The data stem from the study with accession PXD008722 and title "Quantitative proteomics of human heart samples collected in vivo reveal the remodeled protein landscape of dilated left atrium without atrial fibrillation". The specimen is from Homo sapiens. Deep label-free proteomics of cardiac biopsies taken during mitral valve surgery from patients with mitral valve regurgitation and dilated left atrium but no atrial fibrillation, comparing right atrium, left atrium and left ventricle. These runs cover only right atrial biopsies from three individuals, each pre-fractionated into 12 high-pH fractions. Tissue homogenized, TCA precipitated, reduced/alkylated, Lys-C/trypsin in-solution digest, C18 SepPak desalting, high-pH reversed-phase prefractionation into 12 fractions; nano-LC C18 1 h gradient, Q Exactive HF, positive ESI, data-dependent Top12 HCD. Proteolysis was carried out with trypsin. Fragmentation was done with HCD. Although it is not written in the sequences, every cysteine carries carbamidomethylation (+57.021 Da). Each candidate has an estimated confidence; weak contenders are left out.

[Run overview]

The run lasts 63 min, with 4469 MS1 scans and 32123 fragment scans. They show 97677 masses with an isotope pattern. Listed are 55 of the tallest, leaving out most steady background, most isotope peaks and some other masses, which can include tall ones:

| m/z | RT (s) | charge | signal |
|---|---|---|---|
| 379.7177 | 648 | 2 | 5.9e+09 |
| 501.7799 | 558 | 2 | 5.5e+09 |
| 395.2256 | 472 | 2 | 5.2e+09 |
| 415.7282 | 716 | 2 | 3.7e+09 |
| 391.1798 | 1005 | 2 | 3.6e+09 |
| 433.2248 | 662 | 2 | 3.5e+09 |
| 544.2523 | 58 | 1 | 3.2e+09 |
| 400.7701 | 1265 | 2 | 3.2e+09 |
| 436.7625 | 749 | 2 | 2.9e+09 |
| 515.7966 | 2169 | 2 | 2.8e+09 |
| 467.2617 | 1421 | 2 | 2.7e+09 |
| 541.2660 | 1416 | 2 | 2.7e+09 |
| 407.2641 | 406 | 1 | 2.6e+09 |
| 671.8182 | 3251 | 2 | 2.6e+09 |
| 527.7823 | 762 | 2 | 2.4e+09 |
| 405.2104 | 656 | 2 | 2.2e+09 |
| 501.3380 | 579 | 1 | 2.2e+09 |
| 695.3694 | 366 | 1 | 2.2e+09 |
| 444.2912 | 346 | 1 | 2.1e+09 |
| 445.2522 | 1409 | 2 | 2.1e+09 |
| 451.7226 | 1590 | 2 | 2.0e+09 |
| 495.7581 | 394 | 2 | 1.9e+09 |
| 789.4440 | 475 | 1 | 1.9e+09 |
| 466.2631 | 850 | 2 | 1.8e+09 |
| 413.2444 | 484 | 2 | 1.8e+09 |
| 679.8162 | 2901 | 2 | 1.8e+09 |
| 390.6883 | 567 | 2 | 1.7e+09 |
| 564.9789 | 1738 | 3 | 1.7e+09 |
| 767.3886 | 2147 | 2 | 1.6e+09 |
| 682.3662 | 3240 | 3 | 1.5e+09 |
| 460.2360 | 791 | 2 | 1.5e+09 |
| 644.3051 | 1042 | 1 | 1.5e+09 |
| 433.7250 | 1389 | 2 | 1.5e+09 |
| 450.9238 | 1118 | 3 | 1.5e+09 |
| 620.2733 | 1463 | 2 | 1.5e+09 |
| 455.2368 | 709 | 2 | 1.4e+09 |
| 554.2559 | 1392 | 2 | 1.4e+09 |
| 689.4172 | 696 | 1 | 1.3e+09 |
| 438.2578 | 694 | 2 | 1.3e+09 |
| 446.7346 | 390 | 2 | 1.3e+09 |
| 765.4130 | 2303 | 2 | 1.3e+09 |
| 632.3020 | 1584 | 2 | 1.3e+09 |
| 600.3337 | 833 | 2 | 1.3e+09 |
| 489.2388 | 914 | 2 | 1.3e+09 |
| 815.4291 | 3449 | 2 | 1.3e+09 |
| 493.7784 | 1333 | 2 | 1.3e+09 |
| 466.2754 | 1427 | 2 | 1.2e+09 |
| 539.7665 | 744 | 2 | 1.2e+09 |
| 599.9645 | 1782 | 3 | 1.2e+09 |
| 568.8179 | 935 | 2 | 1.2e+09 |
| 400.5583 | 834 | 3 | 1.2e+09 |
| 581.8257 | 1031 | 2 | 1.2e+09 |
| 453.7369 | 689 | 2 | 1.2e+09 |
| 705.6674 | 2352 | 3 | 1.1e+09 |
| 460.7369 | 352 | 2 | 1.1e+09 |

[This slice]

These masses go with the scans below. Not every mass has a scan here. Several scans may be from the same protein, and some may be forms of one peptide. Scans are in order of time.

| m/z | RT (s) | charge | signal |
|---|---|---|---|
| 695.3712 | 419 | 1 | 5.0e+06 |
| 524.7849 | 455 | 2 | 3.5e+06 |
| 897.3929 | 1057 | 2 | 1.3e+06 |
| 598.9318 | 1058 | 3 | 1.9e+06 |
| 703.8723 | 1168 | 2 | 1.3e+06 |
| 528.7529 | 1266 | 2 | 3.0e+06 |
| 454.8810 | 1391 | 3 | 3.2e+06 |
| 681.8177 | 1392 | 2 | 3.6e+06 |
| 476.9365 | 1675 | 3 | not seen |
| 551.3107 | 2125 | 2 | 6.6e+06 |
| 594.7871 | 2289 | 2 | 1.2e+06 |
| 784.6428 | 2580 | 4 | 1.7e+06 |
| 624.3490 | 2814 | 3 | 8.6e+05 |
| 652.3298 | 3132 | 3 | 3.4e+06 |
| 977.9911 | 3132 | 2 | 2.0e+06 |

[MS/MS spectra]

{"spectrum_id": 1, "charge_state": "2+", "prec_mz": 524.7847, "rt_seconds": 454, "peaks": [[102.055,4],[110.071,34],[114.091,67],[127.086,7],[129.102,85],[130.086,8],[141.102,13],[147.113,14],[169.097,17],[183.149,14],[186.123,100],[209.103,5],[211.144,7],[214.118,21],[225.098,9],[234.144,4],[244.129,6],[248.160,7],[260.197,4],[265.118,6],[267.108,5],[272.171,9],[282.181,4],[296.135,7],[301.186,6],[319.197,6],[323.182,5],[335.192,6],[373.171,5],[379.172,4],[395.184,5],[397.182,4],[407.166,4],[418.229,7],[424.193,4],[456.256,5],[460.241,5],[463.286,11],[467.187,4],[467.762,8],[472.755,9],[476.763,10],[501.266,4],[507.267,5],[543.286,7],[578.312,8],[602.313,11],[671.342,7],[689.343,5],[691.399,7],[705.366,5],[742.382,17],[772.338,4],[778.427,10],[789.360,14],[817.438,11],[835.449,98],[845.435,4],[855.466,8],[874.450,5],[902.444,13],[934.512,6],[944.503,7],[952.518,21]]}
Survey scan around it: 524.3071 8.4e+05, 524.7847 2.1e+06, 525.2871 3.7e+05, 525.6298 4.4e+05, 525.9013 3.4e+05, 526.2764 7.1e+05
Top hit: NVGSLDKTSK
How sure: near certain
Protein: Iron-sulfur cluster assembly enzyme ISCU (ISCU, Q9H1K1)
Peak identities: 129.102: y(1)-18, 130.086: y(1)-17, 147.113: y(1), 186.123: a(2), 214.118: b(2), 234.144: y(2), 244.129: int VGS, 335.192: y(3), 373.171: int GSLD, 418.229: y(8)^2, 463.286: y(4), 467.762: y(9)^2, 578.312: y(5), 691.399: y(6), 778.427: y(7), 817.438: y(8)-18, 835.449: y(8), 934.512: y(9)

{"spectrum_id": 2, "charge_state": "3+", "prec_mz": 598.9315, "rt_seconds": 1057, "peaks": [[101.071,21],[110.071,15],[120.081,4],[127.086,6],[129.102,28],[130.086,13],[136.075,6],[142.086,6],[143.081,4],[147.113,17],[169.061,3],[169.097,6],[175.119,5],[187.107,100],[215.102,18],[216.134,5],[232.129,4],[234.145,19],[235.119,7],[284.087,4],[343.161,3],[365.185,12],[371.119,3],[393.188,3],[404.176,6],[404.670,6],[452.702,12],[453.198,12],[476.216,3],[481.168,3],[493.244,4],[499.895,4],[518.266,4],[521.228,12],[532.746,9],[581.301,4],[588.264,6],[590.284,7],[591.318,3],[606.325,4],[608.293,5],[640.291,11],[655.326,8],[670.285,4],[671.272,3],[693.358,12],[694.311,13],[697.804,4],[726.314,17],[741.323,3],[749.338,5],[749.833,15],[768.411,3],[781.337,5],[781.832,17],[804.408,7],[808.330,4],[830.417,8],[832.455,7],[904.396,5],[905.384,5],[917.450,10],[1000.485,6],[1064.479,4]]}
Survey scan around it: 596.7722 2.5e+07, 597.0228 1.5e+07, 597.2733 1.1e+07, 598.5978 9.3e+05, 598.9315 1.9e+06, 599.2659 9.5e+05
Top hit: DVQGDSQM(ox)SHSLQMSK selected as M+1
How sure: near certain
Protein: Nebulin-related-anchoring protein (NRAP, Q86VF7)
Peak identities: 101.071: imm Q, 110.071: imm H, 129.102: y(1)-18, 130.086: y(1)-17, 147.113: y(1), 187.107: a(2), 215.102: b(2), 216.134: y(2)-18, 234.145: y(2), 343.161: b(3), 365.185: y(3), 476.216: y(4)-17, 493.244: y(4), 532.746: y(9)^2, 588.264: y(10)-17^2, 606.325: y(5), 608.293: y(11)-64^2, 640.291: y(11)^2, 693.358: y(6), 697.804: y(12)^2, 726.314: y(13)^2, 781.337: y(14)-18^2, 781.832: y(14)-17^2, 830.417: y(7), 917.450: y(8), 1000.485: y(9)-64, 1064.479: y(9)

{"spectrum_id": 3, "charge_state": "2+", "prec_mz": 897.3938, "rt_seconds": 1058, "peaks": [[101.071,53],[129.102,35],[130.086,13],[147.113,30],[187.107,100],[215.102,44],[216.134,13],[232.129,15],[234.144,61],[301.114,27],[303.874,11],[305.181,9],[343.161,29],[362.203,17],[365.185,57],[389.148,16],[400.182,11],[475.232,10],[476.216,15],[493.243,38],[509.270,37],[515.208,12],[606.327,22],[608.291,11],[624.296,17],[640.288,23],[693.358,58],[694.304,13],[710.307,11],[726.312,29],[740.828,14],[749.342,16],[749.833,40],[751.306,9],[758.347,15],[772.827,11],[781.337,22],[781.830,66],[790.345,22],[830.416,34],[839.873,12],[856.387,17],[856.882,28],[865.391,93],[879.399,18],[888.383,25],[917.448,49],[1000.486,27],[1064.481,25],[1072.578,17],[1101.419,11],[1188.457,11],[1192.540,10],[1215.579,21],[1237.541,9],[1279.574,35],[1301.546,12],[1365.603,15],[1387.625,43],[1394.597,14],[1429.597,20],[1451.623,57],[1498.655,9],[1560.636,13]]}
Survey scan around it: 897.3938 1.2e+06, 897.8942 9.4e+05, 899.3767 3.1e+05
Top hit: DVQGDSQM(ox)SHSLQMSK
How sure: near certain
Protein: Nebulin-related-anchoring protein (NRAP, Q86VF7)
Peak identities: 101.071: imm Q, 129.102: y(1)-18, 130.086: y(1)-17, 147.113: y(1), 187.107: a(2), 215.102: b(2), 216.134: y(2)-18, 234.144: y(2), 301.114: int QGD, 343.161: b(3), 365.185: y(3), 400.182: b(4), 475.232: y(4)-18, 476.216: y(4)-17, 493.243: y(4), 515.208: b(5), 606.327: y(5), 608.291: y(11)-64^2, 640.288: y(11)^2, 693.358: y(6), 726.312: y(13)^2, 758.347: y(14)-64^2, 781.337: y(14)-18^2, 781.830: y(14)-17^2, 790.345: y(14)^2, 830.416: y(7), 839.873: y(15)^2, 865.391: precursor-64^2, 888.383: precursor-18^2, 917.448: y(8), 1000.486: y(9)-64, 1064.481: y(9), 1101.419: b(10), 1188.457: b(11), 1192.540: y(10), 1215.579: y(11)-64, 1237.541: b(12)-64, 1279.574: y(11), 1301.546: b(12), 1365.603: b(13)-64, 1387.625: y(13)-64, 1394.597: y(12), 1429.597: b(13), 1451.623: y(13), 1560.636: b(14)

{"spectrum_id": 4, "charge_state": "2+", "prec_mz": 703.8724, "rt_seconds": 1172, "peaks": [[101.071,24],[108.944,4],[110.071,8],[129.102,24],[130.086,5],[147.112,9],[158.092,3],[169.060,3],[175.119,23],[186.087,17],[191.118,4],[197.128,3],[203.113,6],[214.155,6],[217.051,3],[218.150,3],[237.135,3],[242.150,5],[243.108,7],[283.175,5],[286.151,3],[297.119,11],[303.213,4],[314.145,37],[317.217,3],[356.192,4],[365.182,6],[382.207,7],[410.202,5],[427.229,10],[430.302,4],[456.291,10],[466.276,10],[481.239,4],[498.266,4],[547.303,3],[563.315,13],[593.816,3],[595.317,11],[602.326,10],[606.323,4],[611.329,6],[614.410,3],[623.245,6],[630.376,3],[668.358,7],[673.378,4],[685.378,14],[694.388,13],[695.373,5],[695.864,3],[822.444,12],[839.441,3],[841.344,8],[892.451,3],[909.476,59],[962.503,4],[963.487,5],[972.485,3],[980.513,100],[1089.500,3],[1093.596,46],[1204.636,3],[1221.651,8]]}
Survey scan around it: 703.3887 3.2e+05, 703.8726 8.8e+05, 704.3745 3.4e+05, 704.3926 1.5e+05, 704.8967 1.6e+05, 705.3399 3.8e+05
Top hit: ANQLASQVEYKR
How sure: near certain
Protein: Nebulin-related-anchoring protein (NRAP, Q86VF7)
Peak identities: 101.071: imm Q, 158.092: a(2), 169.060: b(2)-17, 175.119: y(1), 186.087: b(2), 214.155: int QL-28, 242.150: int QL, 243.108: int NQ, 286.151: a(3), 297.119: b(3)-17, 303.213: y(2), 314.145: b(3), 356.192: int NQL, 410.202: b(4)-17, 427.229: b(4), 466.276: y(3), 481.239: b(5)-17, 498.266: b(5), 547.303: y(9)^2, 595.317: y(4), 602.326: y(10)-18^2, 611.329: y(10)^2, 668.358: y(11)^2, 694.388: y(5), 822.444: y(6), 892.451: y(7)-17, 909.476: y(7), 962.503: y(8)-18, 963.487: y(8)-17, 980.513: y(8), 1093.596: y(9), 1204.636: y(10)-17, 1221.651: y(10)

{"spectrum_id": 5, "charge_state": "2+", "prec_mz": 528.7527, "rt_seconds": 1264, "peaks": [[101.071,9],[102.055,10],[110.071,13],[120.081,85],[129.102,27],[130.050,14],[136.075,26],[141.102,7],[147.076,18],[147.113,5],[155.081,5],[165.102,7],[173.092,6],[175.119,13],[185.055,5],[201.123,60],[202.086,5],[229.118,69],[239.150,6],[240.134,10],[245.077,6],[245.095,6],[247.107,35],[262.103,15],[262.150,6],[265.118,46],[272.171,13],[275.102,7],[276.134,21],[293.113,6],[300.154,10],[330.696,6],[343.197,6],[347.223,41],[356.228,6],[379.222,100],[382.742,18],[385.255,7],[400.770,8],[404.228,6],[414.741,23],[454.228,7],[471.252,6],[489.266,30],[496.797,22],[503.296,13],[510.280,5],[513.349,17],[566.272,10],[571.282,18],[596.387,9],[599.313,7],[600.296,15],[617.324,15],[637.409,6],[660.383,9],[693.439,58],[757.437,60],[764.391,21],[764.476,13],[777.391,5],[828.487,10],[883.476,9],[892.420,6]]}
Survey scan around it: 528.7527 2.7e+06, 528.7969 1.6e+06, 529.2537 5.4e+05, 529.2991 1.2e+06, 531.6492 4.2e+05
Top hit: EYFQKVN(deam)Q
How sure: very likely
Protein: Thioredoxin-dependent peroxide reductase, mitochondrial (PRDX3, P30048)
Peak identities: 101.071: imm Q, 102.055: a(1), 120.081: imm F, 130.050: y(1)-17, 136.075: imm Y, 147.076: y(1), 245.077: y(2)-17, 262.103: y(2), 265.118: a(2), 275.102: b(2)-18, 293.113: b(2), 343.197: int KVN(deam), 356.228: int QKV, 404.228: int FQK, 471.252: y(4)-18, 489.266: y(4), 503.296: int FQKV, 600.296: y(5)-17, 617.324: y(5), 764.391: y(6), 777.391: b(6)-18, 892.420: b(7)-18

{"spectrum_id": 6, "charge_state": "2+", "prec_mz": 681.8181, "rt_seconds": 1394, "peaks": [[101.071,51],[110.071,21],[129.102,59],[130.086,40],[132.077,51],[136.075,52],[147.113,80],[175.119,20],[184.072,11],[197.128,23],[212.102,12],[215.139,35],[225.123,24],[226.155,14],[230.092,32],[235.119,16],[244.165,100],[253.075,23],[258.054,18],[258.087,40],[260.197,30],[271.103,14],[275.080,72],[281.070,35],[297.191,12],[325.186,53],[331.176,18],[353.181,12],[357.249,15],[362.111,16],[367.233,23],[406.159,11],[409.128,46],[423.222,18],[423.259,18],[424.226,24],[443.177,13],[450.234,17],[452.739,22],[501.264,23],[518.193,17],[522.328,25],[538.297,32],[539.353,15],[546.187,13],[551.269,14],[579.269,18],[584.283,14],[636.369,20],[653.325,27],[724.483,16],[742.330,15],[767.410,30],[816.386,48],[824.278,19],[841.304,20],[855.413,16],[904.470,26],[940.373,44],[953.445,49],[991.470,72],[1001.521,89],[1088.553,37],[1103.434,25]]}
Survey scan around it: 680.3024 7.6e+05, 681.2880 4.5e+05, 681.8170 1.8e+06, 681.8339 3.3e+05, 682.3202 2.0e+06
Top hit: NCSPHMNVYLK
How sure: near certain
Protein: Bis(5'-adenosyl)-triphosphatase ENPP4 (ENPP4, Q9Y6X5)
Peak identities: 110.071: imm H, 129.102: y(1)-18, 130.086: y(1)-17, 136.075: imm Y, 147.113: y(1), 258.054: b(2)-17, 260.197: y(2), 275.080: b(2), 362.111: b(3), 423.259: y(3), 452.739: y(7)^2, 501.264: y(8)^2, 522.328: y(4), 579.269: int PHMNV, 636.369: y(5), 742.330: int PHMNVY, 767.410: y(6), 824.278: b(7)-17, 841.304: b(7), 904.470: y(7), 940.373: b(8), 1001.521: y(8), 1088.553: y(9), 1103.434: b(9)

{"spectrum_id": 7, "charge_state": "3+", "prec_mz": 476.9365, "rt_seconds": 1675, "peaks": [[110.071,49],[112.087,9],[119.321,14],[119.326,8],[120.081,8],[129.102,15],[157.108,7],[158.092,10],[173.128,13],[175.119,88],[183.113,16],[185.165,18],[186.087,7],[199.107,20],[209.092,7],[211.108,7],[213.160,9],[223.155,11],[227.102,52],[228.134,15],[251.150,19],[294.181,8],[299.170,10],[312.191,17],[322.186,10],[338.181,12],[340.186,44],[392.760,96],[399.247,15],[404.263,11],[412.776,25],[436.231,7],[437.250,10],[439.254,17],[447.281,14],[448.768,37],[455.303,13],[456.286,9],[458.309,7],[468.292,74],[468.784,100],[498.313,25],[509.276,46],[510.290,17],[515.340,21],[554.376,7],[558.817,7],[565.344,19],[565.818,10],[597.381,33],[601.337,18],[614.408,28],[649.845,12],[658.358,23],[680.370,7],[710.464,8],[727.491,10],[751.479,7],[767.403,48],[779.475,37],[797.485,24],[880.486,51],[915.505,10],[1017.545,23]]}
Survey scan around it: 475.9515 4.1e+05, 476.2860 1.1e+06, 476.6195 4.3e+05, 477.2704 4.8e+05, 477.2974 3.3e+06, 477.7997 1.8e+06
Top hit: LNALHLSDKVYR
How sure: near certain
Protein: Nebulin-related-anchoring protein (NRAP, Q86VF7)
Peak identities: 110.071: imm H, 112.087: imm R-17, 157.108: y(1)-18, 158.092: y(1)-17, 175.119: y(1), 211.108: b(2)-17, 228.134: b(2), 299.170: b(3), 322.186: int ALH, 338.181: y(2), 436.231: int NALH, 437.250: y(3), 509.276: y(8)^2, 565.344: y(4), 565.818: y(9)^2, 601.337: y(10)^2, 649.845: y(11)-17^2, 658.358: y(11)^2, 680.370: y(5), 767.403: y(6), 880.486: y(7), 1017.545: y(8)

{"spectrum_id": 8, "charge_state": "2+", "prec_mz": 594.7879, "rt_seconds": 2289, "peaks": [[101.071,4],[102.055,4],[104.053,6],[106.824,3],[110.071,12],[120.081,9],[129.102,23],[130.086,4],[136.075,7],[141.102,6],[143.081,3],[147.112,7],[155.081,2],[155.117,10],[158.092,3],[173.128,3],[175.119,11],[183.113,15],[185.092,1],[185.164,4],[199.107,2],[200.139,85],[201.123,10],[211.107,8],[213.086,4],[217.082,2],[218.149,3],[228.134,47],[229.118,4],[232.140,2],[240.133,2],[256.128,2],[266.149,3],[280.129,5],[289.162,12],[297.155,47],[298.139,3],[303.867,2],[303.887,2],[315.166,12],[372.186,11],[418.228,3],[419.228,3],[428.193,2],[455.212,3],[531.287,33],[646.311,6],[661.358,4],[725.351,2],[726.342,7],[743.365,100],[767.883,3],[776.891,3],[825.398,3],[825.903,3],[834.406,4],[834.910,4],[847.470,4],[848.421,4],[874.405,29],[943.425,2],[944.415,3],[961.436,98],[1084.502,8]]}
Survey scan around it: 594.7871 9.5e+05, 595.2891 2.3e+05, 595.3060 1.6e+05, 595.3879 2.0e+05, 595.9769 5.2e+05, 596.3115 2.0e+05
Top hit: NLSMPDLENR
How sure: near certain
Protein: Beta-2-syntrophin (SNTB2, Q13425)
Peak identities: 102.055: imm E, 104.053: imm M, 158.092: y(1)-17, 173.128: int LS-28, 175.119: y(1), 183.113: int LS-18, 185.092: int PD-28, 200.139: a(2), 201.123: int LS, 211.107: b(2)-17, 213.086: int PD, 228.134: b(2), 229.118: int DL, 289.162: y(2), 297.155: b(3)-18, 298.139: b(3)-17, 315.166: b(3), 372.186: y(6)^2, 428.193: b(4)-18, 455.212: int PDLE, 531.287: y(4), 646.311: y(5), 725.351: y(6)-18, 726.342: y(6)-17, 743.365: y(6), 874.405: y(7), 943.425: y(8)-18, 944.415: y(8)-17, 961.436: y(8)

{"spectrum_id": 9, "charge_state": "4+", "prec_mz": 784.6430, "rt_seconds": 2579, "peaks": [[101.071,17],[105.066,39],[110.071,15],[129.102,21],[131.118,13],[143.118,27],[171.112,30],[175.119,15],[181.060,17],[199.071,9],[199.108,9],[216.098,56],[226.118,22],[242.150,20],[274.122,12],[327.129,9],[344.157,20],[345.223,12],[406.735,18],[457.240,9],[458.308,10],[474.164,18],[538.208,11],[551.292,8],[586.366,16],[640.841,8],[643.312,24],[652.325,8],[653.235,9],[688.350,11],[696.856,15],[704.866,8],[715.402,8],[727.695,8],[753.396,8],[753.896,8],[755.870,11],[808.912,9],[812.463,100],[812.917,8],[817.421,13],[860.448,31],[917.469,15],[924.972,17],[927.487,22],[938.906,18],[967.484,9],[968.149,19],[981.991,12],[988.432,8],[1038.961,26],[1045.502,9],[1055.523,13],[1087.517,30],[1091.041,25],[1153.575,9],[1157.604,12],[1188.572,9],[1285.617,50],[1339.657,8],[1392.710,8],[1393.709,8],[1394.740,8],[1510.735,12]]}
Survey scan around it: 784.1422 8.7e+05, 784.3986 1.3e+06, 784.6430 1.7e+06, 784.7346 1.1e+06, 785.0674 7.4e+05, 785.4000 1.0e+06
Top hit: SQQLASDVHYRQPLPQPTCDPEQLGLR selected as M+2
How sure: very likely
Lower-ranked matches: SQQLASDVHYRQ(deam)PLPQPTCDPEQLGLR selected as M+1, long shot
Protein: Nebulin-related-anchoring protein (NRAP, Q86VF7)
Peak identities (first sequence): 101.071: imm Q, 110.071: imm H, 143.118: int LG-28, 171.112: int LG, 175.119: y(1), 199.071: b(2)-17, 199.108: int PT, 216.098: b(2), 226.118: int QP, 242.150: int QL, 327.129: b(3)-17, 344.157: b(3), 345.223: y(3), 406.735: y(7)^2, 457.240: b(4), 458.308: y(4), 474.164: int PTCD, 586.366: y(5), 643.312: b(11)^2, 715.402: y(6), 755.870: b(13)^2, 812.463: y(7), 924.972: b(16)^2, 927.487: y(8), 1087.517: y(9), 1188.572: y(10), 1285.617: b(11), 1510.735: b(13)

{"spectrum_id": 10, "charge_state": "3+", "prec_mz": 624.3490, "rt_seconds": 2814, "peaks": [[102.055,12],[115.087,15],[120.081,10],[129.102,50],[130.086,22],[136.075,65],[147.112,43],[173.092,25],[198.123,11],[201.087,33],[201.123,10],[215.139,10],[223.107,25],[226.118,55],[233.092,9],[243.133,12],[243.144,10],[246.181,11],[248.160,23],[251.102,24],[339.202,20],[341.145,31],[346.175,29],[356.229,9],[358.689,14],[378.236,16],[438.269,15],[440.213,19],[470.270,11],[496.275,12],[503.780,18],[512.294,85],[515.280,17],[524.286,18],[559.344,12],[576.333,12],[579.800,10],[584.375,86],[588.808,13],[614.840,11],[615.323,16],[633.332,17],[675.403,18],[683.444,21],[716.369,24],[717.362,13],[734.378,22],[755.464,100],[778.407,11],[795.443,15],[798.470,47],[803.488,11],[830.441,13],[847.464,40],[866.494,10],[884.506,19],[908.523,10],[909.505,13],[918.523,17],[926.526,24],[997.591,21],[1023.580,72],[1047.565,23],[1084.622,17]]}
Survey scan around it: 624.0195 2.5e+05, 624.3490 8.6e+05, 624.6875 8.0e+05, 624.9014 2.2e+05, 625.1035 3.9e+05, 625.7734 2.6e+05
Top hit: NKLNYTLPQDVPQLVK selected as M+1
How sure: very likely
Protein: Nebulin-related-anchoring protein (NRAP, Q86VF7)
Peak identities: 129.102: y(1)-18, 130.086: y(1)-17, 136.075: imm Y, 147.112: y(1), 215.139: int TL, 226.118: b(2)-17, 243.144: b(2), 246.181: y(2), 339.202: b(3)-17, 341.145: int PQD, 356.229: b(3), 358.689: b(6)-18^2, 438.269: int VPQL, 440.213: int PQDV, 470.270: b(4), 503.780: y(9)-17^2, 512.294: y(9)^2, 584.375: y(5), 615.323: b(5)-18, 633.332: b(5), 683.444: y(6), 716.369: b(6)-18, 717.362: b(6)-17, 734.378: b(6), 798.470: y(7), 830.441: b(7)-17, 847.464: b(7), 908.523: y(8)-18, 909.505: y(8)-17, 926.526: y(8), 1023.580: y(9)

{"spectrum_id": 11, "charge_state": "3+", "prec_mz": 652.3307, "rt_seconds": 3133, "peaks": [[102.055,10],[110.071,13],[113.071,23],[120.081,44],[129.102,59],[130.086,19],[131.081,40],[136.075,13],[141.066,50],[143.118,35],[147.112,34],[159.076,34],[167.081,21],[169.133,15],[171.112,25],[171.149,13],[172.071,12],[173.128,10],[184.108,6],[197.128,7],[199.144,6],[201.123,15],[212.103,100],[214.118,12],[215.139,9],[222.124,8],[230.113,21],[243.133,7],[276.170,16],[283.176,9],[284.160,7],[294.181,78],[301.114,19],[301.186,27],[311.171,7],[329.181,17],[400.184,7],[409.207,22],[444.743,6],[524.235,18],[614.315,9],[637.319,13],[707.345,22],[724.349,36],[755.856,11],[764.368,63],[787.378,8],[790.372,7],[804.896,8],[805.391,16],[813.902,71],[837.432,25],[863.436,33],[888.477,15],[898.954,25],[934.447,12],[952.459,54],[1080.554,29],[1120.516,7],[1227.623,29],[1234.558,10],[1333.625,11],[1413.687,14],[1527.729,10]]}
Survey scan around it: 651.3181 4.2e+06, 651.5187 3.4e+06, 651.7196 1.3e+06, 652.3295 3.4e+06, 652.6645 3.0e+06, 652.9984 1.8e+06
Top hit: GTAVVNGEFKDLSLDDFK
How sure: near certain
Protein: Thioredoxin-dependent peroxide reductase, mitochondrial (PRDX3, P30048)
Peak identities: 102.055: imm E, 120.081: imm F, 129.102: y(1)-18, 130.086: y(1)-17, 131.081: a(2), 141.066: b(2)-18, 143.118: int AV-28, 147.112: y(1), 159.076: b(2), 171.112: int AV, 171.149: int VV-28, 172.071: int NG, 173.128: int LS-28, 199.144: int VV, 201.123: int LS, 212.103: b(3)-18, 214.118: int VN, 230.113: b(3), 276.170: y(2)-18, 294.181: y(2), 301.114: int NGE, 301.186: a(4), 311.171: b(4)-18, 329.181: b(4), 400.184: int VNGE, 409.207: y(3), 524.235: y(4), 614.315: y(10)^2, 637.319: y(5), 707.345: y(12)^2, 724.349: y(6), 755.856: y(13)-17^2, 764.368: y(13)^2, 804.896: y(14)-18^2, 805.391: y(14)-17^2, 813.902: y(14)^2, 837.432: y(7), 863.436: y(15)^2, 898.954: y(16)^2, 934.447: y(8)-18, 952.459: y(8), 1080.554: y(9), 1227.623: y(10), 1413.687: y(12), 1527.729: y(13)

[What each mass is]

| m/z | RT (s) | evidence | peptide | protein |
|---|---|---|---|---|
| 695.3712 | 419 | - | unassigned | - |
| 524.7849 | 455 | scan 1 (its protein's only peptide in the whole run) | NVGSLDKTSK | ISCU (rests on one peptide) |
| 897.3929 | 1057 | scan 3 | DVQGDSQM(ox)SHSLQMSK | NRAP |
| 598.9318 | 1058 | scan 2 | DVQGDSQM(ox)SHSLQMSK selected as M+1 | NRAP |
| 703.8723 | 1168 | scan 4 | ANQLASQVEYKR | NRAP |
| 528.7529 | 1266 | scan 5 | EYFQKVN(deam)Q | PRDX3 |
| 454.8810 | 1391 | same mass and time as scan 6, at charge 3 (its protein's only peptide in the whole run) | NCSPHMNVYLK | ENPP4 (rests on one peptide) |
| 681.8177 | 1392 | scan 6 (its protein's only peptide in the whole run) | NCSPHMNVYLK | ENPP4 (rests on one peptide) |
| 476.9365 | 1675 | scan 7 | LNALHLSDKVYR | NRAP |
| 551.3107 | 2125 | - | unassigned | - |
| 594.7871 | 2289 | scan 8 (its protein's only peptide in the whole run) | NLSMPDLENR | SNTB2 (rests on one peptide) |
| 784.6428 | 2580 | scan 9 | SQQLASDVHYRQPLPQPTCDPEQLGLR selected as M+2 | NRAP |
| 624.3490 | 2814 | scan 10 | NKLNYTLPQDVPQLVK selected as M+1 | NRAP |
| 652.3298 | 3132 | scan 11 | GTAVVNGEFKDLSLDDFK | PRDX3 |
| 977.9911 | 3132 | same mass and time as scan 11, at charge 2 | GTAVVNGEFKDLSLDDFK | PRDX3 |

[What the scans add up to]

- Scans 2, 3, 4, 7, 9 and 10: 5 peptides of Nebulin-related-anchoring protein (NRAP, Q86VF7). These scans cover residues 184-195, 519-534, 838-853, 1505-1516 and 1615-1641 of its 1730 residues.
- Scans 5 and 11: 2 peptides of Thioredoxin-dependent peroxide reductase, mitochondrial (PRDX3, P30048). These scans cover residues 74-91 and 249-256 of its 256 residues.